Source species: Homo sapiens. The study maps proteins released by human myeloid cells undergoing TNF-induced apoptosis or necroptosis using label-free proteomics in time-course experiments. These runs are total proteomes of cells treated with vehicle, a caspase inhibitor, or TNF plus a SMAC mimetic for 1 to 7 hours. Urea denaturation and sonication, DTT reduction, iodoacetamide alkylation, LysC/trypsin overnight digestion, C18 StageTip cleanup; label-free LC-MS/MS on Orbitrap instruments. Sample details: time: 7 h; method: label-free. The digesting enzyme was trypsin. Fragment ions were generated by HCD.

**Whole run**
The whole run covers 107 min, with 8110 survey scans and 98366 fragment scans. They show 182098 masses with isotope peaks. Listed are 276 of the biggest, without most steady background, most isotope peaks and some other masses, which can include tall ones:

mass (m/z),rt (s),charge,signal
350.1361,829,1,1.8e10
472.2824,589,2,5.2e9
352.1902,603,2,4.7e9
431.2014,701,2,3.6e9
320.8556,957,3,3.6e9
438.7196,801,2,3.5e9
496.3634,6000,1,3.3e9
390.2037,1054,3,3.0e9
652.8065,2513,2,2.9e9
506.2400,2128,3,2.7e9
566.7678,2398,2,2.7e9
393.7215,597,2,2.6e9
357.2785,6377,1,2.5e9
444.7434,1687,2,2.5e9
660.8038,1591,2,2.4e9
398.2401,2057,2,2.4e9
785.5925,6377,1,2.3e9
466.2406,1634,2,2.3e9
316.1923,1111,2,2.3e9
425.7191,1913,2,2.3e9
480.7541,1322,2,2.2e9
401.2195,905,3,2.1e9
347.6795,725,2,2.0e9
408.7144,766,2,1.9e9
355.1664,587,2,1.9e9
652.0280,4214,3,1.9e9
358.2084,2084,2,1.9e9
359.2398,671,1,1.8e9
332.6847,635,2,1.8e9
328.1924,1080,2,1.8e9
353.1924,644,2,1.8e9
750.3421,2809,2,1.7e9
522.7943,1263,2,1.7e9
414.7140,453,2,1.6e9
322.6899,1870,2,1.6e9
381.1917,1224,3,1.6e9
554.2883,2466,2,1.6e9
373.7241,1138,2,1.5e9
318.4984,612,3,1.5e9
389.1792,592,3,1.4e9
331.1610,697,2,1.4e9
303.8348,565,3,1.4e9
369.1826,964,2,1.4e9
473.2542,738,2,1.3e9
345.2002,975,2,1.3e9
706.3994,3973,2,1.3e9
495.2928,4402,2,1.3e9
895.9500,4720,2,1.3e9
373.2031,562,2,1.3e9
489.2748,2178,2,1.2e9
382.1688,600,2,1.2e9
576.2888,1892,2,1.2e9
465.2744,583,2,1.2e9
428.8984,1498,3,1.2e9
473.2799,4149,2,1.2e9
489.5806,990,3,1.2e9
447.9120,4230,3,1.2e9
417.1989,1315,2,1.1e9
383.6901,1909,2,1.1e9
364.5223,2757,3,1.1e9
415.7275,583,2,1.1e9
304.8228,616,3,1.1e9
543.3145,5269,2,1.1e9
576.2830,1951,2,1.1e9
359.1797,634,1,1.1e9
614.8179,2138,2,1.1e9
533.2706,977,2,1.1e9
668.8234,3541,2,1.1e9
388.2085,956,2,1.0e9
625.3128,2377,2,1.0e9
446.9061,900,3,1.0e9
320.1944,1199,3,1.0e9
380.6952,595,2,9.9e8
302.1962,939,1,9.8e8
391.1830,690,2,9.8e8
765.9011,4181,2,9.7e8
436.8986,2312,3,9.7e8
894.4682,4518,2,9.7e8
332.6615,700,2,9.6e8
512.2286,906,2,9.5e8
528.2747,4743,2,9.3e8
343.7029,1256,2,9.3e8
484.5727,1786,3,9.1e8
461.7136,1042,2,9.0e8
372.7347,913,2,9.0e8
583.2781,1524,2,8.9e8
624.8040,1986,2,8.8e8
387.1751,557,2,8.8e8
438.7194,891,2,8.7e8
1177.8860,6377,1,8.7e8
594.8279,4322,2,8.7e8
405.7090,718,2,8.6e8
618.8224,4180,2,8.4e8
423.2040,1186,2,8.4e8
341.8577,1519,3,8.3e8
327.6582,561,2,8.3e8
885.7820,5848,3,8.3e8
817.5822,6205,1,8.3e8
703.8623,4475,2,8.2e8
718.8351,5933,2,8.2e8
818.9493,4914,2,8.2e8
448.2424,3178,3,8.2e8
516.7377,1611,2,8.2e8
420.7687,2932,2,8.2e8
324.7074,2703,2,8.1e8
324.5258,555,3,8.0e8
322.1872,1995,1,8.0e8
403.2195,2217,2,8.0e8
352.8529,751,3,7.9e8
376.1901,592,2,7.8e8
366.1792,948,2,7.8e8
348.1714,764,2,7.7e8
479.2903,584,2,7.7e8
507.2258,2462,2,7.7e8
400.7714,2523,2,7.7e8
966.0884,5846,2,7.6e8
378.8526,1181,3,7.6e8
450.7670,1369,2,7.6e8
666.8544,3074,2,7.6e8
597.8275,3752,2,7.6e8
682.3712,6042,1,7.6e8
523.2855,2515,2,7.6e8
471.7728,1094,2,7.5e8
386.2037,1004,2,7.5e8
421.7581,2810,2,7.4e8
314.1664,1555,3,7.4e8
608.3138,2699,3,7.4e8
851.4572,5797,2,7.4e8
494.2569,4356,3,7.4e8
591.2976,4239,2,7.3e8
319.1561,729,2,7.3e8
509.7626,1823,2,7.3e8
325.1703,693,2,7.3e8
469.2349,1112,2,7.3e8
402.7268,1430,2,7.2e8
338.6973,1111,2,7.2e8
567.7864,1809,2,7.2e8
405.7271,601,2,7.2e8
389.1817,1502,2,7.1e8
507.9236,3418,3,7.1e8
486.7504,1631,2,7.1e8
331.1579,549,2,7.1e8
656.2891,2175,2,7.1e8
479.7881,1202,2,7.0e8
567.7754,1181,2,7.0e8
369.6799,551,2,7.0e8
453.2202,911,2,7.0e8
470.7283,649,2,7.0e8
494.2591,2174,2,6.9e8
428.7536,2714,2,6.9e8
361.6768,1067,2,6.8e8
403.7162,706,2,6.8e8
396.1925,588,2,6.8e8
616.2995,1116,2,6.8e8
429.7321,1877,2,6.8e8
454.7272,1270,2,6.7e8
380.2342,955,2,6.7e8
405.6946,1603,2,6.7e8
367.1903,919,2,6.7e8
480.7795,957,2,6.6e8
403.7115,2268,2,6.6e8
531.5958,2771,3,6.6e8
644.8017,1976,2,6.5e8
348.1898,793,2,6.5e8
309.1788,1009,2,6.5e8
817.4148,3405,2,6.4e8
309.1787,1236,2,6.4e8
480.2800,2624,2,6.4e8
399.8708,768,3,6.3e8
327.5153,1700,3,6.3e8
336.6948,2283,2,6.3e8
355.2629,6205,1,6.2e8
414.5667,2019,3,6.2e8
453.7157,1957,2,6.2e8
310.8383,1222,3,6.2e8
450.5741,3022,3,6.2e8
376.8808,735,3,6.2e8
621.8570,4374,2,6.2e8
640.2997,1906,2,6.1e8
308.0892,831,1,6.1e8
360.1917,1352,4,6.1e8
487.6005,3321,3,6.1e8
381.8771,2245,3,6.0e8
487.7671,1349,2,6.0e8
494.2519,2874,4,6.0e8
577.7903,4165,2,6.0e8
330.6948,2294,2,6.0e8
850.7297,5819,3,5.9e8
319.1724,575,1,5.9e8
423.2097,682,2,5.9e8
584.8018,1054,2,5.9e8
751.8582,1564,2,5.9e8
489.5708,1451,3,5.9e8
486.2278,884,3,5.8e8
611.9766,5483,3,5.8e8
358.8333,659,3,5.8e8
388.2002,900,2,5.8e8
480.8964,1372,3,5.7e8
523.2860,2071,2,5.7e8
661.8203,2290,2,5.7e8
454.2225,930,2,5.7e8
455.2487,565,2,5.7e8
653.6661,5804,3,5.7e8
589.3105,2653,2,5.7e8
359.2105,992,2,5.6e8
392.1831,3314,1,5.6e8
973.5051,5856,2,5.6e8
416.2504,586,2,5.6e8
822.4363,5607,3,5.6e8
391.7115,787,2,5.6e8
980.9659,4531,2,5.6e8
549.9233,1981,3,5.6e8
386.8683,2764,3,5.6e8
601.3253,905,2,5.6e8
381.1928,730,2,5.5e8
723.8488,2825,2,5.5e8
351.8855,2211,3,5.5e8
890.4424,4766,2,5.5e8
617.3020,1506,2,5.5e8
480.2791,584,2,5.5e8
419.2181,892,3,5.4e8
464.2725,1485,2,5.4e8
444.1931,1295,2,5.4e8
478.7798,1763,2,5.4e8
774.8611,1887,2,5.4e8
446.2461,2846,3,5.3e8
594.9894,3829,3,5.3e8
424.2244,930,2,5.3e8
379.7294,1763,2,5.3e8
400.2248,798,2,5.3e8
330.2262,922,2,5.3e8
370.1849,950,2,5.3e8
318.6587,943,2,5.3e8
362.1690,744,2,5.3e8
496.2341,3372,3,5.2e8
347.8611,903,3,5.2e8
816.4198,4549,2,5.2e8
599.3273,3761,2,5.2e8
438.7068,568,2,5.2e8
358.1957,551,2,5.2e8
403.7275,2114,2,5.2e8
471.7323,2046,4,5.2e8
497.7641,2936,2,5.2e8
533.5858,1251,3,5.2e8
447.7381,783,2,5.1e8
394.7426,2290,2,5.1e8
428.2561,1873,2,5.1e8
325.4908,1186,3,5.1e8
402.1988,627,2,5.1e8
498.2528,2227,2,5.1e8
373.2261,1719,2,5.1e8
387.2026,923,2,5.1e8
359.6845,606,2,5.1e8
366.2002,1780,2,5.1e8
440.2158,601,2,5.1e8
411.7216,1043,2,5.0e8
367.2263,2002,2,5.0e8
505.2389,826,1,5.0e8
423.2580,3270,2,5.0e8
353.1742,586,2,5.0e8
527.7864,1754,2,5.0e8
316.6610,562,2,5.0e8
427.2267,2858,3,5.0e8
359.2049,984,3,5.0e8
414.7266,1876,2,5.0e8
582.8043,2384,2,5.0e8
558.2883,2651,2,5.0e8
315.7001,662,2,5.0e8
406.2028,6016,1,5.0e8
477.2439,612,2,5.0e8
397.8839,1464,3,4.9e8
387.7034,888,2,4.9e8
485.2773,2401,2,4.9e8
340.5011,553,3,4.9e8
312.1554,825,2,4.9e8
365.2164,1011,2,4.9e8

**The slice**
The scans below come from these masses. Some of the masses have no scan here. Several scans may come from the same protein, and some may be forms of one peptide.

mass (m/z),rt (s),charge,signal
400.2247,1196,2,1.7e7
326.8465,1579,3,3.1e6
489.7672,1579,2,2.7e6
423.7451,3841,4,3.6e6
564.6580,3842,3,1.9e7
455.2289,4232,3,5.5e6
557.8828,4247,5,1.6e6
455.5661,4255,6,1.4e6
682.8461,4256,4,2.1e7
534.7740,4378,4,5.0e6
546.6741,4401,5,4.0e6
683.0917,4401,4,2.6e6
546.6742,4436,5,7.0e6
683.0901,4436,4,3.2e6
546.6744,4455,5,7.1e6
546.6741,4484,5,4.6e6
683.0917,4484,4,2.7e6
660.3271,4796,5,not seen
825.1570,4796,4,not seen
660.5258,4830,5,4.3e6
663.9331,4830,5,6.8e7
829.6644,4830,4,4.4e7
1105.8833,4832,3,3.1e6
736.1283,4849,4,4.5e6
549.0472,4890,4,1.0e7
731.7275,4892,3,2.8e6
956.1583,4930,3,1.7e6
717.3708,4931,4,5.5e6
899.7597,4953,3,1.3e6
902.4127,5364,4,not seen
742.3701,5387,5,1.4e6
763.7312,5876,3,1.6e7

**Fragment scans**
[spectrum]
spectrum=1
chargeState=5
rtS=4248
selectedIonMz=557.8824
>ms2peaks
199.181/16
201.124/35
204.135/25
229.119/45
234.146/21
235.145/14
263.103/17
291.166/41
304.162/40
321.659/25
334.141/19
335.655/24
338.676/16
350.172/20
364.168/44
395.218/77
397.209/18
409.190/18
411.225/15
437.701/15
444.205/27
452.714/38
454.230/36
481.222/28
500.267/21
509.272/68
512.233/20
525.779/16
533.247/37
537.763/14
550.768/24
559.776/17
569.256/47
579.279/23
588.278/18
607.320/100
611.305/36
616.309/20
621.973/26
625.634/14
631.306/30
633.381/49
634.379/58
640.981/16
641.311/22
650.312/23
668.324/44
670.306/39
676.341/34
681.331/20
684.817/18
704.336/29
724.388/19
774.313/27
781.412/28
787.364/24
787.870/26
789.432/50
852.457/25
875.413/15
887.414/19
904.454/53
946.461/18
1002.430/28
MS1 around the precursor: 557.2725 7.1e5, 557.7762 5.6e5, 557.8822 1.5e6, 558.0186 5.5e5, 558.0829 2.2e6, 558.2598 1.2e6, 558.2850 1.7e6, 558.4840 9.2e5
Peptide call: DRFNHFSLTLNTNHGHILVDYSK(+57.02), probability 0.20; or DRFNHFSLTLNTNHGH(+57.02)ILVDYSK, probability 0.20; or DRFNHFSLTLNTNH(+57.02)GHILVDYSK, probability 0.20; or DRFNHFSLTLNTNHGHILVD(+57.02)YSK, probability 0.10; or another sequence or form, probability 0.30
Too few site-determining ions to place the modification firmly.
Protein: Glucose-6-phosphate isomerase (GPI, P06744), if the peptide is right
Fragment assignments (top candidate): 204.135 is y1, 291.166 is y2, 454.230 is y3, 569.256 is y4, 668.324 is y5, 781.412 is y6, 533.247 is b4, 670.306 is b5, 335.655 is b5 2+, 409.190 is b6 2+, 452.714 is b7 2+, 559.776 is b9 2+, 616.309 is b10 2+, 946.461 is b16 2+, 631.306 is b16 3+, 650.312 is y5-H2O, 550.768 is b9-H2O 2+, 607.320 is b10-H2O 2+

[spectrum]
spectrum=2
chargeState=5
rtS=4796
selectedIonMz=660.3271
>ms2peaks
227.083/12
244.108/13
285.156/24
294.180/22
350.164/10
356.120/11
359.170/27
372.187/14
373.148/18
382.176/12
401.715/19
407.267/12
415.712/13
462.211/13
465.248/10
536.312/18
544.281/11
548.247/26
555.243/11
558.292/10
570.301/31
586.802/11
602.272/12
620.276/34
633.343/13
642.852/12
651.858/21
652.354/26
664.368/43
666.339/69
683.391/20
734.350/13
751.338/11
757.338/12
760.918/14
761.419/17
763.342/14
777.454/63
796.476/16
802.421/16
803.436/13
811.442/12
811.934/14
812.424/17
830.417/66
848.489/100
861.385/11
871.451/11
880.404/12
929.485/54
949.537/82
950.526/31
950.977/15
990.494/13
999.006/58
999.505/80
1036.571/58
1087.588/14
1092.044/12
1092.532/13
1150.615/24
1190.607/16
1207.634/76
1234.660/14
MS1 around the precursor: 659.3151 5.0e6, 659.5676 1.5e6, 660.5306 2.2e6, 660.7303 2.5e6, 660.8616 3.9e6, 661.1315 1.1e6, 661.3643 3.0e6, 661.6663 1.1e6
Peptide call: VD(-18.01)HQTGPIVWGEPGTNGQHAFYQLIHQGTK, probability 0.35; or another sequence or form, probability 0.65
Protein: Glucose-6-phosphate isomerase (GPI, P06744), if the peptide is right
Fragment assignments: 570.301 is y5, 683.391 is y6, 796.476 is y7, 1087.588 is y9, 1234.660 is y10, 871.451 is y15 2+, 999.006 is y18 2+, 666.339 is y18 3+, 1092.044 is y20 2+, 462.211 is b4, 620.276 is b6, 359.170 is b7 2+, 830.417 is b8, 415.712 is b8 2+, 929.485 is b9, 465.248 is b9 2+, 558.292 is b10 2+, 586.802 is b11 2+, 990.494 is y18-NH3 2+, 602.272 is b6-H2O, 350.164 is b7-H2O 2+, 802.421 is a8, 382.176 is int AFY, 999.505 is y18 2+ 13C

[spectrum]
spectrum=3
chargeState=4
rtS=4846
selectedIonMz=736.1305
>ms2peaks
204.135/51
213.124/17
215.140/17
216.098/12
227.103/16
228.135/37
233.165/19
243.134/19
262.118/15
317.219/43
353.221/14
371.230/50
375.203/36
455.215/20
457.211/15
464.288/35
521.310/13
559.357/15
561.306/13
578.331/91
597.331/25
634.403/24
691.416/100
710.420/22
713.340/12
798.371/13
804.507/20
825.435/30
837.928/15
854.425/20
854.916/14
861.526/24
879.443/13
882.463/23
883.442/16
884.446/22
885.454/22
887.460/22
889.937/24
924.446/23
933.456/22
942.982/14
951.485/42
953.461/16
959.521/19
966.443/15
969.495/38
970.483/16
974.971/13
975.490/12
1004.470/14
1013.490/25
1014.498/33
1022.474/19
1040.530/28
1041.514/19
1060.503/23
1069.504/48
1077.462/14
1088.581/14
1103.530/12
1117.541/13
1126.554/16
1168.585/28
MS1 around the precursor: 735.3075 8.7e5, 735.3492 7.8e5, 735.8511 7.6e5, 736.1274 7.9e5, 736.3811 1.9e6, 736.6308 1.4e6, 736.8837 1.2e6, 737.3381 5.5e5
Peptide call: none found

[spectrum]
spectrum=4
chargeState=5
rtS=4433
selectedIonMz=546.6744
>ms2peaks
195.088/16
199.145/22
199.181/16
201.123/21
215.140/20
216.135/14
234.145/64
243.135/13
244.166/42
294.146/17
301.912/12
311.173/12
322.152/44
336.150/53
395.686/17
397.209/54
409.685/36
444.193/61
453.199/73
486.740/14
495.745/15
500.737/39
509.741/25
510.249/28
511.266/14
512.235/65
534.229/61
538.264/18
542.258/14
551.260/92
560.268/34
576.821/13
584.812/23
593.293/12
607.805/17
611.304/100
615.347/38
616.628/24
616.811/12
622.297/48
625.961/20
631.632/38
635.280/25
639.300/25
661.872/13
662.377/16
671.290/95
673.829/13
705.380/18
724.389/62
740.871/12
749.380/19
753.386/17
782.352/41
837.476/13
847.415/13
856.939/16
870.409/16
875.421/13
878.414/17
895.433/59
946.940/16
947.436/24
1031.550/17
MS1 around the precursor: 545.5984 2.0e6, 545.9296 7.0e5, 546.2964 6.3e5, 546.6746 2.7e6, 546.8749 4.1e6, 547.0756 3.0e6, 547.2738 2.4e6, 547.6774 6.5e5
Peptide call: DRFN(+0.98)HFSLTLNTNHGHILVDYSK, probability 0.95
Protein: Glucose-6-phosphate isomerase (GPI, P06744)
Fragment assignments: 234.145 is y2, 397.209 is y3, 512.235 is y4, 611.304 is y5, 724.389 is y6, 837.476 is y7, 1031.550 is y9, 584.812 is y10 2+, 749.380 is y13 2+, 534.229 is b4, 671.290 is b5, 336.150 is b5 2+, 409.685 is b6 2+, 453.199 is b7 2+, 509.741 is b8 2+, 560.268 is b9 2+, 616.811 is b10 2+, 673.829 is b11 2+, 878.414 is b15 2+, 946.940 is b16 2+, 631.632 is b16 3+, 216.135 is y2-H2O, 593.293 is y5-H2O, 740.871 is y13-NH3 2+, 444.193 is b7-H2O 2+, 500.737 is b8-H2O 2+, 551.260 is b9-H2O 2+, 607.805 is b10-H2O 2+, 195.088 is int HG, 201.123 is int SL, 215.140 is int LT, 947.436 is b16 2+ 13C

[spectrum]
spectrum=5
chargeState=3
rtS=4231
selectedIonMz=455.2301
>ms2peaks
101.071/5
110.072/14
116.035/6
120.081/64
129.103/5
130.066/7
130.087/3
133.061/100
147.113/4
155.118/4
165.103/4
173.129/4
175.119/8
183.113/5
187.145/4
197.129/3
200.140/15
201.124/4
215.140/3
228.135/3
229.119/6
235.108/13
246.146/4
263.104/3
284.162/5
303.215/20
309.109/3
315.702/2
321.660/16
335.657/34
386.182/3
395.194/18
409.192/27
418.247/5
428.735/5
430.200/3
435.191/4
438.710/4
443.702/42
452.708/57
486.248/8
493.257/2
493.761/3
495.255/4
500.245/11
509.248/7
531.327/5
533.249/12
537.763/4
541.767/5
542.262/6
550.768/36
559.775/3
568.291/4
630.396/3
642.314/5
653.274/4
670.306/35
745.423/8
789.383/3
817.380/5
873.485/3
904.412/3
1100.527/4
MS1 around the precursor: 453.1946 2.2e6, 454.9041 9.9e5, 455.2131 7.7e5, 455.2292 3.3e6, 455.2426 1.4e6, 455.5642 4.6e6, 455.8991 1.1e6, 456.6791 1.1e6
Peptide call: DRFNHFSLTLN, probability 0.99
Protein: Glucose-6-phosphate isomerase (GPI, P06744)
Fragment assignments: 133.061 is y1, 246.146 is y2, 533.249 is b4, 670.306 is b5, 335.657 is b5 2+, 817.380 is b6, 409.192 is b6 2+, 904.412 is b7, 452.708 is b7 2+, 509.248 is b8 2+, 559.775 is b9 2+, 116.035 is y1-NH3, 228.135 is y2-H2O, 229.119 is y2-NH3, 443.702 is b7-H2O 2+, 500.245 is b8-H2O 2+, 1100.527 is b9-H2O, 550.768 is b9-H2O 2+, 642.314 is a5, 789.383 is a6, 173.129 is int SL-CO, 183.113 is int SL-H2O, 187.145 is int LT-CO, 197.129 is int LT-H2O, 201.124 is int SL, 215.140 is int LT, 235.108 is int FS, 110.072 is immonium H, 120.081 is immonium F

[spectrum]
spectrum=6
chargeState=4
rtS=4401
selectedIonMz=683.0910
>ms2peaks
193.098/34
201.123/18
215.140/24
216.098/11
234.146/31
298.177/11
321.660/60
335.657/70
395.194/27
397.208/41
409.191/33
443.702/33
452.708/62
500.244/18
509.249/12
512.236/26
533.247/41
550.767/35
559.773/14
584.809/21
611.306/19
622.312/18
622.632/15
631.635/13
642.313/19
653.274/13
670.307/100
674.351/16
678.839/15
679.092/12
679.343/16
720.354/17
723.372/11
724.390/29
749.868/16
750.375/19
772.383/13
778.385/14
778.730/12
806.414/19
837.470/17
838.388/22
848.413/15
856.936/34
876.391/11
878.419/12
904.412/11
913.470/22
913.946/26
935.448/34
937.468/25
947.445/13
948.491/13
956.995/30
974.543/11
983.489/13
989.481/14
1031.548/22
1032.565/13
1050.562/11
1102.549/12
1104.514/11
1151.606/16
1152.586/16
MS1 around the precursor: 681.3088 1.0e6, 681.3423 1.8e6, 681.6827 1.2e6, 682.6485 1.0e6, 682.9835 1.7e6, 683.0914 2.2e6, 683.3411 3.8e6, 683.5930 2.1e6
Same neutral mass as scan 4, in a different charge state. A modification may sit on another residue here, which would move the fragments between the two sites. Shared peaks include that scan's y2, y3, y4, y5, y6, y7, y9 and y10 2+.
Peptide call: DRFNHFSLTLNTN(+0.98)HGHILVDYSK, probability 0.55; or DRFNHFSLTLN(+0.98)TNHGHILVDYSK, probability 0.40
Too few site-determining ions to place the modification firmly.
Protein: Glucose-6-phosphate isomerase (GPI, P06744)
Fragment assignments (top candidate): 234.146 is y2, 397.208 is y3, 512.236 is y4, 611.306 is y5, 724.390 is y6, 837.470 is y7, 974.543 is y8, 1031.548 is y9, 584.809 is y10 2+, 642.313 is y11 2+, 749.868 is y13 2+, 500.244 is y13 3+, 806.414 is y14 2+, 856.936 is y15 2+, 913.470 is y16 2+, 956.995 is y17 2+, 533.247 is b4, 670.307 is b5, 335.657 is b5 2+, 409.191 is b6 2+, 904.412 is b7, 452.708 is b7 2+, 509.249 is b8 2+, 559.773 is b9 2+, 878.419 is b15 2+, 631.635 is b16 3+, 778.385 is b20 3+, 848.413 is y15-NH3 2+, 948.491 is y17-NH3 2+, 653.274 is b5-NH3, 443.702 is b7-H2O 2+, 550.767 is b9-H2O 2+, 678.839 is precursor-NH3 4+, 201.123 is int SL, 215.140 is int LT, 216.098 is int NT, 679.092 is precursor-NH3 4+ 13C, 679.343 is precursor-NH3 4+ 13C2, 750.375 is y13 2+ 13C

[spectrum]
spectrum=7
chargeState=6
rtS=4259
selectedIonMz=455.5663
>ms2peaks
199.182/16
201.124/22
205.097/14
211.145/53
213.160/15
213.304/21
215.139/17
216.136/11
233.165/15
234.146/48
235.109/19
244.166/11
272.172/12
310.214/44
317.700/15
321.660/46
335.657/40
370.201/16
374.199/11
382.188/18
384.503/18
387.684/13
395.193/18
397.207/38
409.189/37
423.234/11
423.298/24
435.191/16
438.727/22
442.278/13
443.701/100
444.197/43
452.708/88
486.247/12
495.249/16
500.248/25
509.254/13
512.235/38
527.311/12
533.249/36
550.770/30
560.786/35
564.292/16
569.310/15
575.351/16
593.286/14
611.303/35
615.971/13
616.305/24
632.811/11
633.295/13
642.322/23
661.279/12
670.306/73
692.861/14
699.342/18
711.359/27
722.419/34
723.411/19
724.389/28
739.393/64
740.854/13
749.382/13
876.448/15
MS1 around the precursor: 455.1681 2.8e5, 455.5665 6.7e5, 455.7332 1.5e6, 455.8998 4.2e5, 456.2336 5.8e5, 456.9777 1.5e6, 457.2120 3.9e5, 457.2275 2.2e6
Compared with scan 4, the neutral mass is about 0.98 Da lighter. Recurring here: that scan's y2, y3, y4, y5, y6 and y13 2+. Moved by the same mass, divided by the ion's charge: that scan's b4 to 533.249, b5 to 670.306, b5 2+ to 335.657, b6 2+ to 409.189, b7 2+ to 452.708.
Peptide call: DRFNHFSLTLNTNHGHILVDYSK, probability 0.99
Protein: Glucose-6-phosphate isomerase (GPI, P06744)
Fragment assignments: 234.146 is y2, 397.207 is y3, 512.235 is y4, 611.303 is y5, 724.389 is y6, 749.382 is y13 2+, 533.249 is b4, 670.306 is b5, 335.657 is b5 2+, 409.189 is b6 2+, 452.708 is b7 2+, 509.254 is b8 2+, 616.305 is b10 2+, 216.136 is y2-H2O, 593.286 is y5-H2O, 740.854 is y13-NH3 2+, 443.701 is b7-H2O 2+, 444.197 is b7-NH3 2+, 500.248 is b8-H2O 2+, 550.770 is b9-H2O 2+, 201.124 is int SL, 213.160 is int LV, 215.139 is int LT, 235.109 is int FS

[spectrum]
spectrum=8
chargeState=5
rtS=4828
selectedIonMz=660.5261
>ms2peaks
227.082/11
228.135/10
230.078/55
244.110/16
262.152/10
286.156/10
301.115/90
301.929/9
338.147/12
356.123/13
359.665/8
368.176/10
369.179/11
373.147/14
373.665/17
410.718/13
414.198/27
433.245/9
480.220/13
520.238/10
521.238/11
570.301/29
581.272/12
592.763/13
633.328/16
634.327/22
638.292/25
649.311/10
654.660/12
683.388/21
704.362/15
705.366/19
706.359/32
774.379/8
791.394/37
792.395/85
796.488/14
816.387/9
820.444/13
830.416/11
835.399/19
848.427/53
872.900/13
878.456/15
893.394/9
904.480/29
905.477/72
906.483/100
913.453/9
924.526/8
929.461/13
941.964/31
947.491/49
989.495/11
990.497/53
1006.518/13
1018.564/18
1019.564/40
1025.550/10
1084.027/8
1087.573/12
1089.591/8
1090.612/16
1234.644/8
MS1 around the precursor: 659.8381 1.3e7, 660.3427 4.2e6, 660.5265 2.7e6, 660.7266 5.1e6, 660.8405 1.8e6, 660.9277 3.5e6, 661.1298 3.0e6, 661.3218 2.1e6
Peptide call: VDHQTGPIVWGEPGTN(-17.03)GQHAFYQLIHQGTK, probability 0.45; or VDHQTGPIVWGEPGTNGQ(-17.03)HAFYQLIHQGTK, probability 0.25; or another sequence or form, probability 0.30
Too few site-determining ions to place the modification firmly.
Protein: Glucose-6-phosphate isomerase (GPI, P06744), if the peptide is right
Fragment assignments (top candidate): 433.245 is y4, 570.301 is y5, 683.388 is y6, 924.526 is y8, 1087.573 is y9, 1234.644 is y10, 913.453 is y16 2+, 941.964 is y17 2+, 990.497 is y18 2+, 480.220 is b4, 581.272 is b5, 638.292 is b6, 368.176 is b7 2+, 848.427 is b8, 947.491 is b9, 359.665 is b7-NH3 2+, 830.416 is b8-H2O

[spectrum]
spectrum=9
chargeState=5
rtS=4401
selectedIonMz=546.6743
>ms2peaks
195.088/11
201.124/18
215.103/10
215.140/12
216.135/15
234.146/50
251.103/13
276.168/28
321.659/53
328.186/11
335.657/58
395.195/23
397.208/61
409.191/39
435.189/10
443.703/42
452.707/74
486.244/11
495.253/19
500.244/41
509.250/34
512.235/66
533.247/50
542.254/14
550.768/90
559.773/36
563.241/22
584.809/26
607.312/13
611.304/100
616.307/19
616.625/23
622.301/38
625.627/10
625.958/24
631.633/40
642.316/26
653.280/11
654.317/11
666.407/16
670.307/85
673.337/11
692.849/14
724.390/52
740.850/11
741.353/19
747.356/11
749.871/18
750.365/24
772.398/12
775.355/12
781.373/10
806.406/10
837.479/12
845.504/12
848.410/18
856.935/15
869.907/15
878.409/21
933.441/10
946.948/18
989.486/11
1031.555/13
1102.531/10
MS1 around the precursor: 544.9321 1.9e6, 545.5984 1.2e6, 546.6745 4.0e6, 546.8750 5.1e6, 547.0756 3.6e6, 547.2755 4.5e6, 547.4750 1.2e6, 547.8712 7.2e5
Same precursor as scan 4. A modification may sit on another residue here, which would move the fragments between the two sites. Shared peaks include that scan's y2, y3, y4, y5, y6, y7, y9 and y10 2+.
Peptide call: DRFNHFSLTLNTN(+0.98)HGHILVDYSK, probability 0.98
Protein: Glucose-6-phosphate isomerase (GPI, P06744)
Fragment assignments: 234.146 is y2, 397.208 is y3, 512.235 is y4, 611.304 is y5, 724.390 is y6, 837.479 is y7, 1031.555 is y9, 584.809 is y10 2+, 642.316 is y11 2+, 692.849 is y12 2+, 749.871 is y13 2+, 500.244 is y13 3+, 806.406 is y14 2+, 856.935 is y15 2+, 533.247 is b4, 670.307 is b5, 335.657 is b5 2+, 409.191 is b6 2+, 452.707 is b7 2+, 509.250 is b8 2+, 559.773 is b9 2+, 673.337 is b11 2+, 781.373 is b13 2+, 878.409 is b15 2+, 946.948 is b16 2+, 631.633 is b16 3+, 216.135 is y2-H2O, 741.353 is y13-NH3 2+, 653.280 is b5-NH3, 443.703 is b7-H2O 2+, 550.768 is b9-H2O 2+, 607.312 is b10-H2O 2+, 869.907 is b15-NH3 2+, 195.088 is int HG, 201.124 is int SL, 215.103 is int VD, 215.140 is int LT, 251.103 is int YS, 328.186 is int LVD

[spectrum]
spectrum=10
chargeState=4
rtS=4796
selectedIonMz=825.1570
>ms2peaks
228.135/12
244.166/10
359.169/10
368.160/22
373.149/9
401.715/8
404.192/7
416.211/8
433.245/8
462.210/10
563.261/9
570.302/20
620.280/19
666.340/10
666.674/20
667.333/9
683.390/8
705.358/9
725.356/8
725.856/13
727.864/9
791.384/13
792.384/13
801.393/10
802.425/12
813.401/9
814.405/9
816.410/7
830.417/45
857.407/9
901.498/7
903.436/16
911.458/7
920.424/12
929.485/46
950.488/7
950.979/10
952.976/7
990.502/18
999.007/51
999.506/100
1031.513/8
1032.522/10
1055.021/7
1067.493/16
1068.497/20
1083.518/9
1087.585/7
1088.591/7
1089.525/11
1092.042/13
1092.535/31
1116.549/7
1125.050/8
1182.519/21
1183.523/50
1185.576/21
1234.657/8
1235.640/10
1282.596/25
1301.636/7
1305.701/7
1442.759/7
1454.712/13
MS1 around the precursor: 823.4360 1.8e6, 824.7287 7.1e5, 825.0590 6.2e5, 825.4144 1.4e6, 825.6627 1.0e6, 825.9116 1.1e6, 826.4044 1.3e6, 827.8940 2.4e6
Peptide call: VD(-18.01)HQTGPIVWGEPGTNGQHAFYQLIHQGTK, probability 0.80; or another sequence or form, probability 0.20
Protein: Glucose-6-phosphate isomerase (GPI, P06744), if the peptide is right
Fragment assignments: 433.245 is y4, 570.302 is y5, 683.390 is y6, 1087.585 is y9, 1234.657 is y10, 1305.701 is y11, 1442.759 is y12, 950.488 is y17 2+, 999.007 is y18 2+, 666.340 is y18 3+, 1092.042 is y20 2+, 462.210 is b4, 563.261 is b5, 620.280 is b6, 359.169 is b7 2+, 830.417 is b8, 929.485 is b9, 1301.636 is b12, 416.211 is y4-NH3, 990.502 is y18-NH3 2+, 1055.021 is y19-NH3 2+, 1083.518 is y20-NH3 2+, 813.401 is b8-NH3, 802.425 is a8, 901.498 is a9, 666.674 is y18 3+ 13C, 999.506 is y18 2+ 13C, 1088.591 is y9 13C, 1092.535 is y20 2+ 13C

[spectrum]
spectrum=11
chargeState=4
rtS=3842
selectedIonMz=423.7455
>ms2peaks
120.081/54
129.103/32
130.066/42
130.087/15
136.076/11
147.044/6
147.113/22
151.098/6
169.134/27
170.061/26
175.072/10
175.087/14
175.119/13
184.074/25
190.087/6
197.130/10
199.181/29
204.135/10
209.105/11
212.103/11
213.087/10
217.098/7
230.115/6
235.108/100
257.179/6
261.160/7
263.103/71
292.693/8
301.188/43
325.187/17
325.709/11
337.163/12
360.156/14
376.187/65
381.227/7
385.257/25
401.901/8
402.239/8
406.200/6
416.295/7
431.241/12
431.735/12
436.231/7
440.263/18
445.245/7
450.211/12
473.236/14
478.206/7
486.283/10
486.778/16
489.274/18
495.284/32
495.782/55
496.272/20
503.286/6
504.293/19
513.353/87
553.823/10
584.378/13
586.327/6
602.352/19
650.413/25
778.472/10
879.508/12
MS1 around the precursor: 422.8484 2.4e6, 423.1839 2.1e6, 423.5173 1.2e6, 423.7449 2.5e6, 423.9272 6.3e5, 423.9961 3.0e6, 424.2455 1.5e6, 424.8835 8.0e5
Peptide call: DFLIPVQTQHPIRK, probability 0.99
Protein: Glucose-6-phosphate isomerase (GPI, P06744)
Fragment assignments: 147.113 is y1, 416.295 is y3, 513.353 is y4, 257.179 is y4 2+, 650.413 is y5, 325.709 is y5 2+, 778.472 is y6, 879.508 is y7, 440.263 is y7 2+, 504.293 is y8 2+, 553.823 is y9 2+, 602.352 is y10 2+, 401.901 is y10 3+, 263.103 is b2, 376.187 is b3, 489.274 is b4, 586.327 is b5, 129.103 is y1-H2O, 130.087 is y1-NH3, 381.227 is y6-NH3 2+, 495.284 is y8-H2O 2+, 495.782 is y8-NH3 2+, 235.108 is a2, 169.134 is int PV-CO, 197.130 is int PV, 212.103 is int QT-H2O, 230.115 is int QT, 261.160 is int FL, 325.187 is int PVQ, 120.081 is immonium F, 402.239 is y10 3+ 13C

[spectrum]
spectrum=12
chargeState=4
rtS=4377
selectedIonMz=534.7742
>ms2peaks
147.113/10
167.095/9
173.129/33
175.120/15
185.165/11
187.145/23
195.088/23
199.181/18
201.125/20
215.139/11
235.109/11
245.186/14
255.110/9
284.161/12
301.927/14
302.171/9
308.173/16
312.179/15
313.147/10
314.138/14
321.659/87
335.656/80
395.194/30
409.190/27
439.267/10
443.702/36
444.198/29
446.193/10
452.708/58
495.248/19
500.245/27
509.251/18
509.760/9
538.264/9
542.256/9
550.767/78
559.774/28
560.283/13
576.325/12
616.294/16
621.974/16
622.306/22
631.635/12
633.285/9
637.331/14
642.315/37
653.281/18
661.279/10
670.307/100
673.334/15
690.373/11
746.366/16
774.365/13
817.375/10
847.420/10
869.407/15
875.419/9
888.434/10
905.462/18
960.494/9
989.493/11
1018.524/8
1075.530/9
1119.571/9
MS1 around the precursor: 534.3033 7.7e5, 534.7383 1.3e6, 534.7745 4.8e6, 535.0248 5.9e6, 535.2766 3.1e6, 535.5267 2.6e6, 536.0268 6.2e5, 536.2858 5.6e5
Compared with scan 7, this peptide measures about 592.29 Da lighter. The peaks in common include scan 7's b5, b5 2+, b6 2+, b7 2+ and b8 2+.
Peptide call: DRFNHFSLTLNTNHGHIL, probability 0.99
Protein: Glucose-6-phosphate isomerase (GPI, P06744)
Fragment assignments: 245.186 is y2, 439.267 is y4, 576.325 is y5, 690.373 is y6, 905.462 is y8, 670.307 is b5, 335.656 is b5 2+, 817.375 is b6, 409.190 is b6 2+, 452.708 is b7 2+, 509.251 is b8 2+, 559.774 is b9 2+, 673.334 is b11 2+, 888.434 is y8-NH3, 255.110 is b2-NH3, 653.281 is b5-NH3, 443.702 is b7-H2O 2+, 444.198 is b7-NH3 2+, 500.245 is b8-H2O 2+, 550.767 is b9-H2O 2+, 869.407 is b15-NH3 2+, 642.315 is a5, 167.095 is int HG-CO, 173.129 is int SL-CO, 187.145 is int LT-CO, 195.088 is int HG, 201.125 is int SL, 215.139 is int LT, 235.109 is int FS, 284.161 is int SLT-H2O, 302.171 is int SLT, 308.173 is int GHI, 446.193 is int NHGH

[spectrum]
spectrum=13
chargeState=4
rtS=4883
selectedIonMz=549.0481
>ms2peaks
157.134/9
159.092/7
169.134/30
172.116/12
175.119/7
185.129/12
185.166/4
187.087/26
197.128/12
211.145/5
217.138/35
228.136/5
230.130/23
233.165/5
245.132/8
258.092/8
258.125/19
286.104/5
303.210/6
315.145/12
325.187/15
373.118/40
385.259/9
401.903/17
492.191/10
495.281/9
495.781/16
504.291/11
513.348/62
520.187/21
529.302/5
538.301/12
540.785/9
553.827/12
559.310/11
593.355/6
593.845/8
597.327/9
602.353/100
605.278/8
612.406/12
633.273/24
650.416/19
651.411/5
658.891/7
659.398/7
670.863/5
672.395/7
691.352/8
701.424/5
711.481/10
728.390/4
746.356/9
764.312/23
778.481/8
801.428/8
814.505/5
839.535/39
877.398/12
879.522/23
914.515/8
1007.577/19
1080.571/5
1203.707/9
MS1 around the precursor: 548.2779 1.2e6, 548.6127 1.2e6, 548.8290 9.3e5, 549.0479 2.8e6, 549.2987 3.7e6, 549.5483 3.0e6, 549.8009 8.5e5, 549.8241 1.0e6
Against scan 11, the neutral mass is about 501.21 Da heavier. The peaks in common include scan 11's y4, y5, y6, y7, y8 2+, y9 2+, y10 2+ and y10 3+. Moved by the same mass: scan 11's b2 to 764.312 (b6 here), b3 to 877.398 (b7 here).
Peptide call: MIPC(+57.02)DFLIPVQTQHPIRK, probability 0.99
Protein: Glucose-6-phosphate isomerase (GPI, P06744)
Fragment assignments: 303.210 is y2, 513.348 is y4, 650.416 is y5, 778.481 is y6, 879.522 is y7, 1007.577 is y8, 504.291 is y8 2+, 553.827 is y9 2+, 1203.707 is y10, 602.353 is y10 2+, 401.903 is y10 3+, 658.891 is y11 2+, 245.132 is b2, 764.312 is b6, 877.398 is b7, 495.281 is y8-H2O 2+, 495.781 is y8-NH3 2+, 593.355 is y10-H2O 2+, 593.845 is y10-NH3 2+, 217.138 is a2, 169.134 is int PV-CO, 197.128 is int PV, 211.145 is int IP, 228.136 is int VQ, 258.092 is int PC(+57.02), 325.187 is int PVQ, 373.118 is int PC(+57.02)D, 520.187 is int PC(+57.02)DF, 633.273 is int PC(+57.02)DFL, 691.352 is int PVQTQH, 746.356 is int PC(+57.02)DFLI, 659.398 is y11 2+ 13C
Probably co-isolated: AWGAVVPLVGK (2+), giving 258.125 is b2, 315.145 is b3, 612.406 is y6, 711.481 is y7, 839.535 is y9

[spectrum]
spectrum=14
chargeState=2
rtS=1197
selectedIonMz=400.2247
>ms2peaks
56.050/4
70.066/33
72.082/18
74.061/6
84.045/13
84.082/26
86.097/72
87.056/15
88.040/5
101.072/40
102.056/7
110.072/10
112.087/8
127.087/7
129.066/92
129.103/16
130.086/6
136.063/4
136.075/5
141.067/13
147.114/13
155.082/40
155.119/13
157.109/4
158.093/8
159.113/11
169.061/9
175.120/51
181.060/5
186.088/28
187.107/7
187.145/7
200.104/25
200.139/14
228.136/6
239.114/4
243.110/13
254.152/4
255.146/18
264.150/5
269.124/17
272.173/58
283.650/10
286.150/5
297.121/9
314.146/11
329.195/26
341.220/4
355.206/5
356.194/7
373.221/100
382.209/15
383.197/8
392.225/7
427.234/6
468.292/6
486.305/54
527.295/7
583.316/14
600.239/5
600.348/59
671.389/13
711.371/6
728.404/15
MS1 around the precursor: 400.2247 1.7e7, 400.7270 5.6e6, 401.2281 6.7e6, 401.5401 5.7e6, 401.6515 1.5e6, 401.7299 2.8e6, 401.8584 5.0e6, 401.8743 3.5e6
Peptide call: AGANITPR, probability 0.99
Protein: Serine/threonine-protein kinase PLK1 (PLK1, P53350)
Fragment assignments: 175.120 is y1, 272.173 is y2, 373.221 is y3, 486.305 is y4, 600.348 is y5, 671.389 is y6, 728.404 is y7, 129.066 is b2, 200.104 is b3, 314.146 is b4, 427.234 is b5, 157.109 is y1-H2O, 158.093 is y1-NH3, 255.146 is y2-NH3, 355.206 is y3-H2O, 356.194 is y3-NH3, 468.292 is y4-H2O, 583.316 is y5-NH3, 297.121 is b4-NH3, 101.072 is a2, 286.150 is a4, 186.088 is int AN, 200.139 is int NI-CO, 228.136 is int NI, 243.110 is int GAN, 70.066 is immonium P, 74.061 is immonium T, 86.097 is immonium L/I, 87.056 is immonium N, 112.087 is immonium R-NH3

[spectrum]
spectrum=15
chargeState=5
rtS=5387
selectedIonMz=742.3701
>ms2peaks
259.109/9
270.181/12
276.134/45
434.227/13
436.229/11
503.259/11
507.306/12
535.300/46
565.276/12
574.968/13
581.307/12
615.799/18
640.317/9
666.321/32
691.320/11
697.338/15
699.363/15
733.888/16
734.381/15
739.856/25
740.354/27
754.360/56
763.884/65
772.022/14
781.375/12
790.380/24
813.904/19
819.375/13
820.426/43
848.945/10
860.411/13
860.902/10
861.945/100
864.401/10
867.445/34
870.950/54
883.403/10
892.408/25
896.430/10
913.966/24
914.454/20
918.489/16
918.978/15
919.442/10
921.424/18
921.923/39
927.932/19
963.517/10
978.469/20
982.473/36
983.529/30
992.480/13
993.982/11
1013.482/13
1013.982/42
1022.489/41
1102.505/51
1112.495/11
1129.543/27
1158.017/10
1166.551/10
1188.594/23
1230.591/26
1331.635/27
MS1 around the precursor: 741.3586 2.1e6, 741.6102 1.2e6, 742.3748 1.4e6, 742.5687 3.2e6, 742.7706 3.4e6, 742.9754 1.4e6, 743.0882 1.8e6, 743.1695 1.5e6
Peptide call: LGQHVPTLHPTSEELTIAGM(+15.99)TFTTFDLGGHEQAR, probability 0.99
Protein: Small COPII coat GTPase SAR1A (SAR1A, Q9NR31)
Fragment assignments: 503.259 is y4, 640.317 is y5, 697.338 is y6, 754.360 is y7, 867.445 is y8, 434.227 is y8 2+, 982.473 is y9, 1129.543 is y10, 565.276 is y10 2+, 1230.591 is y11, 615.799 is y11 2+, 1331.635 is y12, 666.321 is y12 2+, 739.856 is y13 2+, 790.380 is y14 2+, 892.408 is y16 2+, 927.932 is y17 2+, 992.480 is y27 3+, 436.229 is b4, 535.300 is b5, 699.363 is b13 2+, 763.884 is b14 2+, 820.426 is b15 2+, 870.950 is b16 2+, 781.375 is y14-H2O 2+, 860.411 is y16-CH4SO 2+, 883.403 is y16-H2O 2+, 861.945 is b16-H2O 2+, 918.489 is b17-H2O 2+, 918.978 is b17-NH3 2+, 507.306 is a5, 740.354 is y13 2+ 13C

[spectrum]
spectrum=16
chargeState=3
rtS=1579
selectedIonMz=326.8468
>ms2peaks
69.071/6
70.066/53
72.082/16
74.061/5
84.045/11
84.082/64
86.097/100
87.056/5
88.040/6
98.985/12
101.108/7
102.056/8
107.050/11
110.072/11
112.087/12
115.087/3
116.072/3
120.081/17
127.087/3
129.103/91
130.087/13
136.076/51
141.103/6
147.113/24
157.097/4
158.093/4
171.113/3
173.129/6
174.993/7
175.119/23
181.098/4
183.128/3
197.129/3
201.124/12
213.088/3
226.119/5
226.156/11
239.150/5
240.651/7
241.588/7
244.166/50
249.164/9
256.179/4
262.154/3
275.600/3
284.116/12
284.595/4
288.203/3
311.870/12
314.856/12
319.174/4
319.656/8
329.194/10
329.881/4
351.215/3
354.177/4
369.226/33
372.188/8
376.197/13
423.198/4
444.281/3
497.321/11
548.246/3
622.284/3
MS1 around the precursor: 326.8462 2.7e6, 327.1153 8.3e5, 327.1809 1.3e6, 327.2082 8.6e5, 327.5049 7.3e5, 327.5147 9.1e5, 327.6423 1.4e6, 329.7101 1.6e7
Peptide call: KNEYSIPK, probability 0.99
Protein: Serine/threonine-protein kinase PLK1 (PLK1, P53350)
Fragment assignments: 147.113 is y1, 74.061 is y1 2+, 244.166 is y2, 444.281 is y4, 372.188 is b3, 622.284 is b5, 129.103 is y1-H2O, 130.087 is y1-NH3, 226.156 is y2-H2O, 226.119 is b2-NH3, 354.177 is b3-H2O, 101.108 is a1, 70.066 is immonium P, 84.045 is immonium E-H2O, 84.082 is immonium K-NH3, 86.097 is immonium L/I, 87.056 is immonium N, 102.056 is immonium E, 136.076 is immonium Y

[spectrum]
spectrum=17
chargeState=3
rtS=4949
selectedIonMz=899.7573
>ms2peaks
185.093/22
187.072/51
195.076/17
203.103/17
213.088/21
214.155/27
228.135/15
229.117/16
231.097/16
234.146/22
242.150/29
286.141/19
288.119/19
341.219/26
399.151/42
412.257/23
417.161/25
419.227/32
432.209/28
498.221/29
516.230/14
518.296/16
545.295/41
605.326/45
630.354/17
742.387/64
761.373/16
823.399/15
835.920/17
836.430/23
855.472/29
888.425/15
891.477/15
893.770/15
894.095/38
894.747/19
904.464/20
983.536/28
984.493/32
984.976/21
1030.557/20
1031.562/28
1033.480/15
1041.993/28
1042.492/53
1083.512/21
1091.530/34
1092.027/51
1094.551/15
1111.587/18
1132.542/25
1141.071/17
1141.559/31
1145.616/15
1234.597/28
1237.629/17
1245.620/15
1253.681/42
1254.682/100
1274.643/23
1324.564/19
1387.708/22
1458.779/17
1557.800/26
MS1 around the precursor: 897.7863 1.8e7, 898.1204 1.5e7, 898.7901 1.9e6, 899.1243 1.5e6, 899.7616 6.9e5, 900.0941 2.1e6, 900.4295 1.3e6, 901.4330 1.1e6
Peptide call: ETGEVVDC(+57.02)HLSDMLQQLHSVNASK, probability 0.99
Protein: Serine/threonine-protein kinase PLK1 (PLK1, P53350)
Fragment assignments: 234.146 is y2, 419.227 is y4, 518.296 is y5, 605.326 is y6, 742.387 is y7, 855.472 is y8, 983.536 is y9, 1111.587 is y10, 1557.800 is y14, 835.920 is y15 2+, 904.464 is y16 2+, 984.493 is y17 2+, 1041.993 is y18 2+, 1091.530 is y19 2+, 1141.071 is y20 2+, 231.097 is b2, 288.119 is b3, 417.161 is b4, 516.230 is b5, 1094.551 is y10-NH3, 1033.480 is y18-NH3 2+, 1132.542 is y20-NH3 2+, 213.088 is b2-H2O, 399.151 is b4-H2O, 498.221 is b5-H2O, 1324.564 is b12-H2O, 203.103 is a2, 893.770 is precursor-H2O 3+, 894.095 is precursor-NH3 3+, 187.072 is int GE, 214.155 is int LQ-CO, 229.117 is int EV, 242.150 is int LQ, 286.141 is int GEV, 1042.492 is y18 2+ 13C, 1092.027 is y19 2+ 13C

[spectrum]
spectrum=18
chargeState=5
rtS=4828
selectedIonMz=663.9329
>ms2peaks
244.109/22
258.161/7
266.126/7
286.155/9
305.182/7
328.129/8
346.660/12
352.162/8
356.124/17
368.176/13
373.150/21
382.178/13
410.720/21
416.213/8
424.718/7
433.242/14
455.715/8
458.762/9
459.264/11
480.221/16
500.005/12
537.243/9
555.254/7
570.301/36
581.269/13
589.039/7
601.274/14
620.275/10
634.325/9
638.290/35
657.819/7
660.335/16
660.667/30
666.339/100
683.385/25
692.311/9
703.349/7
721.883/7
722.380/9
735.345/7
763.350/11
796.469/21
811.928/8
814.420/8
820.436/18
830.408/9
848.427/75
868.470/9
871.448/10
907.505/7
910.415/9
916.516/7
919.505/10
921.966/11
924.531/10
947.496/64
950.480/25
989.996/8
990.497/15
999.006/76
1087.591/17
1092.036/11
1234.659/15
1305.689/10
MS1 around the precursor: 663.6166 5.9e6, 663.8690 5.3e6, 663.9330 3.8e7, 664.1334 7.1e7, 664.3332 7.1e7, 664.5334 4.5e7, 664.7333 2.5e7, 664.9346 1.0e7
Peptide call: VDHQTGPIVWGEPGTNGQHAFYQLIHQGTK, probability 0.99
Protein: Glucose-6-phosphate isomerase (GPI, P06744)
Fragment assignments: 305.182 is y3, 433.242 is y4, 570.301 is y5, 683.385 is y6, 796.469 is y7, 924.531 is y8, 1087.591 is y9, 1234.659 is y10, 1305.689 is y11, 721.883 is y12 2+, 814.420 is y14 2+, 871.448 is y15 2+, 921.966 is y16 2+, 950.480 is y17 2+, 999.006 is y18 2+, 666.339 is y18 3+, 1092.036 is y20 2+, 352.162 is b3, 480.221 is b4, 581.269 is b5, 638.290 is b6, 735.345 is b7, 368.176 is b7 2+, 848.427 is b8, 424.718 is b8 2+, 947.496 is b9, 416.213 is y4-NH3, 907.505 is y8-NH3, 989.996 is y18-H2O 2+, 990.497 is y18-NH3 2+, 620.275 is b6-H2O, 820.436 is a8, 919.505 is a9, 244.109 is int WG, 258.161 is int VW-CO, 266.126 is int HQ, 286.155 is int VW, 373.150 is int WGE, 382.178 is int AFY, 555.254 is int PGTNGQ, 722.380 is y12 2+ 13C

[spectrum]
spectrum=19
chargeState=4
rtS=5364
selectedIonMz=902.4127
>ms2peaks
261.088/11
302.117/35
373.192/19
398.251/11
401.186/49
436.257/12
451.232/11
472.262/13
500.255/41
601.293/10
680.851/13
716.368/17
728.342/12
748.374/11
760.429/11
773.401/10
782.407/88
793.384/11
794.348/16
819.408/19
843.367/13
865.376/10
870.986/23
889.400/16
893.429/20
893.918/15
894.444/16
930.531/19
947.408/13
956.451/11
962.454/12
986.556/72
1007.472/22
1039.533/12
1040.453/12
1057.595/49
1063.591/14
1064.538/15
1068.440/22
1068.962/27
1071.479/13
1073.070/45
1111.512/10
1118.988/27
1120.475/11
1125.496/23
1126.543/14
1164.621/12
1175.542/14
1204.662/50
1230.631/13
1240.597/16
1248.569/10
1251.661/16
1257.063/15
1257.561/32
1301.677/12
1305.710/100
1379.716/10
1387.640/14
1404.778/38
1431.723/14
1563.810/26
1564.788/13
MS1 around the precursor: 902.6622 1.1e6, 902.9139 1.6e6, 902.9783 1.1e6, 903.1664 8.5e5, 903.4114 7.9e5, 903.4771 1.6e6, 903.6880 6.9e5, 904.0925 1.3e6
Peptide call: NNAGFLSYNIYLTGWDESQANHFAVHHDEEK, probability 0.90
Protein: NADPH oxidase 2 (CYBB, P04839)
Fragment assignments: 794.348 is y6, 893.429 is y7, 1111.512 is y9, 1248.569 is y10, 889.400 is y15 2+, 1118.988 is y19 2+, 1175.542 is y20 2+, 1257.063 is y21 2+, 947.408 is y8-NH3, 1257.561 is y21 2+ 13C
Probably co-isolated: AAVPSGASTGIYEALELR (2+), giving 1164.621 is y10, 1251.661 is y11, 1379.716 is y13, 1563.810 is y15

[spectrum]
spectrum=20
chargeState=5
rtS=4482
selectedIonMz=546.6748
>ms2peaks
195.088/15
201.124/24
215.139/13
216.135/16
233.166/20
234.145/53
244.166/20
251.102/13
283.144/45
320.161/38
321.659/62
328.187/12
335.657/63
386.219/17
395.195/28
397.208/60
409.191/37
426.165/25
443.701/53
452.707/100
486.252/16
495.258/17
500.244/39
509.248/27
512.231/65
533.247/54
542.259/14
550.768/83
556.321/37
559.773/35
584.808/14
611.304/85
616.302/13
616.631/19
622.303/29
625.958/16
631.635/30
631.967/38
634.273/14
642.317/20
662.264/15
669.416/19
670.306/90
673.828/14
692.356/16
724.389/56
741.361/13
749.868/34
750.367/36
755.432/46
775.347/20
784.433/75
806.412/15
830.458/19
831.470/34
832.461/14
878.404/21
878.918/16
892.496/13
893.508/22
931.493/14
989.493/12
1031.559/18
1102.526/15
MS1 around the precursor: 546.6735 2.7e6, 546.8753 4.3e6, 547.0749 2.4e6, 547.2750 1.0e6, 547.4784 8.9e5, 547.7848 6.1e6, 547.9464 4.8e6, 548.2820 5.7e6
Same precursor as scan 4. A modification may sit on another residue here, which would move the fragments between the two sites. Shared peaks include that scan's b16 3+, y2, y3, y4, y5, y6, y9 and y10 2+.
Peptide call: DRFNHFSLTLN(+0.98)TNHGHILVDYSK, probability 0.98
Protein: Glucose-6-phosphate isomerase (GPI, P06744)
Fragment assignments: 234.145 is y2, 397.208 is y3, 512.231 is y4, 611.304 is y5, 724.389 is y6, 1031.559 is y9, 584.808 is y10 2+, 692.356 is y12 2+, 749.868 is y13 2+, 500.244 is y13 3+, 806.412 is y14 2+, 533.247 is b4, 670.306 is b5, 335.657 is b5 2+, 409.191 is b6 2+, 452.707 is b7 2+, 509.248 is b8 2+, 559.773 is b9 2+, 673.828 is b11 2+, 631.635 is b16 3+, 216.135 is y2-H2O, 741.361 is y13-NH3 2+, 443.701 is b7-H2O 2+, 550.768 is b9-H2O 2+, 195.088 is int HG, 201.124 is int SL, 215.139 is int LT, 251.102 is int YS, 328.187 is int LVD, 631.967 is b16 3+ 13C, 750.367 is y13 2+ 13C

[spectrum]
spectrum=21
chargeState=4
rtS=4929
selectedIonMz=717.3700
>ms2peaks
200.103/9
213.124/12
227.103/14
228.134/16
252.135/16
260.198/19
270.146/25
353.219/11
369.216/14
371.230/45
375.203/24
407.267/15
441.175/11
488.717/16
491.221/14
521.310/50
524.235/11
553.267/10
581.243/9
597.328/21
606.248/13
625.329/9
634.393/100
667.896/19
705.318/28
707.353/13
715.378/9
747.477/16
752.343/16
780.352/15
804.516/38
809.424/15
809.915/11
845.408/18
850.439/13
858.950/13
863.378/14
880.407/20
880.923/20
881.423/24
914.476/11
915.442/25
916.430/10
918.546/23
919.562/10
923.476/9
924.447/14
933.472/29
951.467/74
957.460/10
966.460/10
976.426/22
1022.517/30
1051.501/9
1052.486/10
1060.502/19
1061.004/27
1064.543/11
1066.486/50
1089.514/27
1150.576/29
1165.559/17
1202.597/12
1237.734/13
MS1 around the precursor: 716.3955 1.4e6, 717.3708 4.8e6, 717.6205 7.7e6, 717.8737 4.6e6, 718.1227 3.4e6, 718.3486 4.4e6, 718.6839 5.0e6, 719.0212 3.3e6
Peptide call: KIEPELD(-18.01)GSAQVTSHDASTNGLINFIK, probability 0.65; or KIEPELDGS(-18.01)AQVTSHDASTNGLINFIK, probability 0.20; or another sequence or form, probability 0.15
Too few site-determining ions to place the modification firmly.
Protein: Glucose-6-phosphate isomerase (GPI, P06744)
Fragment assignments (top candidate): 260.198 is y2, 407.267 is y3, 521.310 is y4, 634.393 is y5, 747.477 is y6, 918.546 is y8, 715.378 is y13 2+, 809.424 is y15 2+, 858.950 is y16 2+, 371.230 is b3, 597.328 is b5, 1022.517 is b10, 1150.576 is b11, 625.329 is b12 2+, 845.408 is b16 2+, 880.923 is b17 2+, 924.447 is b18 2+, 1060.502 is b21 2+, 850.439 is y16-NH3 2+, 914.476 is y17-NH3 2+, 353.219 is b3-H2O, 933.472 is b9-H2O, 915.442 is b18-H2O 2+, 966.460 is b19-NH3 2+, 1051.501 is b21-H2O 2+, 200.103 is int AQ, 227.103 is int EP, 228.134 is int QV, 375.203 is int INF, 441.175 is int TSHD, 881.423 is b17 2+ 13C, 1061.004 is b21 2+ 13C

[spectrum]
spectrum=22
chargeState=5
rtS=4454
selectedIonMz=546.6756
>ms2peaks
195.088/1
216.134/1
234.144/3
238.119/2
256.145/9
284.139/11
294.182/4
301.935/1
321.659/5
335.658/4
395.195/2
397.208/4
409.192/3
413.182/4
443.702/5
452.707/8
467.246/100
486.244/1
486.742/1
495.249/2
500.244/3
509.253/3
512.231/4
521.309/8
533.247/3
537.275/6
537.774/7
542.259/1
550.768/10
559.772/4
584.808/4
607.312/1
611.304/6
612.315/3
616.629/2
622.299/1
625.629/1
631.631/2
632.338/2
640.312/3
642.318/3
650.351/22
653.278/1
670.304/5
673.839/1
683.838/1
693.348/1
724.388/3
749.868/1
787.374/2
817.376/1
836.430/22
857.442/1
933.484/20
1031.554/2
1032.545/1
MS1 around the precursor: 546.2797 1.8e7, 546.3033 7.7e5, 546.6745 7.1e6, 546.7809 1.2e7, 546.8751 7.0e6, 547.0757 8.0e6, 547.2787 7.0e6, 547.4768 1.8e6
Same precursor as scan 20 and at about the same time. A modification may sit on another residue here, which would move the fragments between the two sites. Shared peaks include scan 20's y3, y4, y5, y6, y9, y10 2+, y13 2+ and y13 3+.
Peptide call: DRFNHFSLTLNTN(+0.98)HGHILVDYSK, probability 0.60; or DRFNHFSLTLN(+0.98)TNHGHILVDYSK, probability 0.35
Too few site-determining ions to place the modification firmly.
Protein: Glucose-6-phosphate isomerase (GPI, P06744)
Fragment assignments (top candidate): 234.144 is y2, 397.208 is y3, 512.231 is y4, 611.304 is y5, 724.388 is y6, 1031.554 is y9, 584.808 is y10 2+, 642.318 is y11 2+, 749.868 is y13 2+, 500.244 is y13 3+, 533.247 is b4, 670.304 is b5, 335.658 is b5 2+, 817.376 is b6, 409.192 is b6 2+, 452.707 is b7 2+, 509.253 is b8 2+, 559.772 is b9 2+, 631.631 is b16 3+, 216.134 is y2-H2O, 683.838 is y12-H2O 2+, 653.278 is b5-NH3, 443.702 is b7-H2O 2+, 550.768 is b9-H2O 2+, 607.312 is b10-H2O 2+

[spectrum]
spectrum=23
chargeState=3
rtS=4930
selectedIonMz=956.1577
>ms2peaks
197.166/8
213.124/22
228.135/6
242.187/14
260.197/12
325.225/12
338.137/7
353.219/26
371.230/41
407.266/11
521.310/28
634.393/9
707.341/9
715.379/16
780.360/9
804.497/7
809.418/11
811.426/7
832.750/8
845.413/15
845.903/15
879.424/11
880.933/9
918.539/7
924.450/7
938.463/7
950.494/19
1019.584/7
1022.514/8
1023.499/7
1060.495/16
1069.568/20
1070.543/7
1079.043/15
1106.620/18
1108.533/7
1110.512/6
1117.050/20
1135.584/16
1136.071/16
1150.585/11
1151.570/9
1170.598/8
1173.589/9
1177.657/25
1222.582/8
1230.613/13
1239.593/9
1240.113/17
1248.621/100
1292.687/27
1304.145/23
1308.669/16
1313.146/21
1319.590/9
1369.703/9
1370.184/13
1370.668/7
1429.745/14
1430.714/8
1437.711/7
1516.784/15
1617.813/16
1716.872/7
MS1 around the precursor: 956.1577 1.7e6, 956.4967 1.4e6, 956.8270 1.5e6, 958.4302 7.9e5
Peptide call: KIEPELD(-18.01)GSAQVTSHDASTNGLINFIK, probability 0.60; or KIEPELDGS(-18.01)AQVTSHDASTNGLINFIK, probability 0.20; or another sequence or form, probability 0.20
Too few site-determining ions to place the modification firmly.
Protein: Glucose-6-phosphate isomerase (GPI, P06744), if the peptide is right
Fragment assignments (top candidate): 260.197 is y2, 407.266 is y3, 521.310 is y4, 634.393 is y5, 804.497 is y7, 918.539 is y8, 1019.584 is y9, 1106.620 is y10, 1177.657 is y11, 1292.687 is y12, 1429.745 is y13, 715.379 is y13 2+, 1516.784 is y14, 1617.813 is y15, 809.418 is y15 2+, 1716.872 is y16, 1079.043 is y21 2+, 1135.584 is y22 2+, 1248.621 is y24 2+, 832.750 is y24 3+, 1313.146 is y25 2+, 1369.703 is y26 2+, 242.187 is b2, 371.230 is b3, 1022.514 is b10, 1150.585 is b11, 1437.711 is b14, 845.413 is b16 2+, 880.933 is b17 2+, 924.450 is b18 2+, 1060.495 is b21 2+, 1117.050 is b22 2+, 1173.589 is b23 2+, 1230.613 is b24 2+, 1304.145 is b25 2+, 1240.113 is y24-NH3 2+, 353.219 is b3-H2O, 1108.533 is b22-NH3 2+, 950.494 is precursor-NH3 3+, 228.135 is int QV

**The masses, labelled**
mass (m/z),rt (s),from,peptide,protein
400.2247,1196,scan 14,AGANITPR,PLK1
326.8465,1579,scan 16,KNEYSIPK,PLK1
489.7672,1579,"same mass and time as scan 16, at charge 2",KNEYSIPK,PLK1
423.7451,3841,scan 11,DFLIPVQTQHPIRK,GPI
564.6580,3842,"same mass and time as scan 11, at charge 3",DFLIPVQTQHPIRK,GPI
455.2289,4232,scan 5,DRFNHFSLTLN,GPI
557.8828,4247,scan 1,DRFNHFSLTLNTNHGHILVDYSK(+57.02) (only a guess),"GPI, if the peptide is right"
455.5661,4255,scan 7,DRFNHFSLTLNTNHGHILVDYSK,GPI
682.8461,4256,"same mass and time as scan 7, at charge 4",DRFNHFSLTLNTNHGHILVDYSK,GPI
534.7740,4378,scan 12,DRFNHFSLTLNTNHGHIL,GPI
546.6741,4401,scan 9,DRFNHFSLTLNTN(+0.98)HGHILVDYSK,GPI
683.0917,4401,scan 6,DRFNHFSLTLNTN(+0.98)HGHILVDYSK (site uncertain),GPI
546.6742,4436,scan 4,DRFN(+0.98)HFSLTLNTNHGHILVDYSK,GPI
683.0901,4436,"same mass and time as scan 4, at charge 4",DRFN(+0.98)HFSLTLNTNHGHILVDYSK,GPI
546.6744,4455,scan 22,DRFNHFSLTLNTN(+0.98)HGHILVDYSK (site uncertain),GPI
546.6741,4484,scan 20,DRFNHFSLTLN(+0.98)TNHGHILVDYSK,GPI
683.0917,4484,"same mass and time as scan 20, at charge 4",DRFNHFSLTLN(+0.98)TNHGHILVDYSK,GPI
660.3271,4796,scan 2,VD(-18.01)HQTGPIVWGEPGTNGQHAFYQLIHQGTK (only a guess),"GPI, if the peptide is right"
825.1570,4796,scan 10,VD(-18.01)HQTGPIVWGEPGTNGQHAFYQLIHQGTK (uncertain),"GPI, if the peptide is right"
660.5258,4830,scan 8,VDHQTGPIVWGEPGTN(-17.03)GQHAFYQLIHQGTK (only a guess),"GPI, if the peptide is right"
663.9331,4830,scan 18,VDHQTGPIVWGEPGTNGQHAFYQLIHQGTK,GPI
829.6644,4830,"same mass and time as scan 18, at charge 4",VDHQTGPIVWGEPGTNGQHAFYQLIHQGTK,GPI
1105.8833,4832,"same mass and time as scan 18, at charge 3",VDHQTGPIVWGEPGTNGQHAFYQLIHQGTK,GPI
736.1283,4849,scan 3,no label,-
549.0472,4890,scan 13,MIPC(+57.02)DFLIPVQTQHPIRK,GPI
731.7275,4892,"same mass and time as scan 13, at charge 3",MIPC(+57.02)DFLIPVQTQHPIRK,GPI
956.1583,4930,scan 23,KIEPELD(-18.01)GSAQVTSHDASTNGLINFIK (uncertain),"GPI, if the peptide is right"
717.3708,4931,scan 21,KIEPELD(-18.01)GSAQVTSHDASTNGLINFIK (site uncertain),GPI
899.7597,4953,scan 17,ETGEVVDC(+57.02)HLSDMLQQLHSVNASK,PLK1
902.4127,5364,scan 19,NNAGFLSYNIYLTGWDESQANHFAVHHDEEK,CYBB
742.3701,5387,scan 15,LGQHVPTLHPTSEELTIAGM(+15.99)TFTTFDLGGHEQAR,SAR1A
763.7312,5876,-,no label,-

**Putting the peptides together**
- Scans 4, 5, 6, 7, 9, 11, 12, 13, 18, 20, 21 and 22: 7 peptides of Glucose-6-phosphate isomerase (GPI, P06744). These scans cover residues 35-57, 371-418 and 524-550 of its 558 residues. Scans 1, 2, 8, 10 and 23 may belong here too.
- Scans 14, 16 and 17: 3 peptides of Serine/threonine-protein kinase PLK1 (PLK1, P53350). These scans cover residues 265-272, 365-388 and 493-500 of its 603 residues.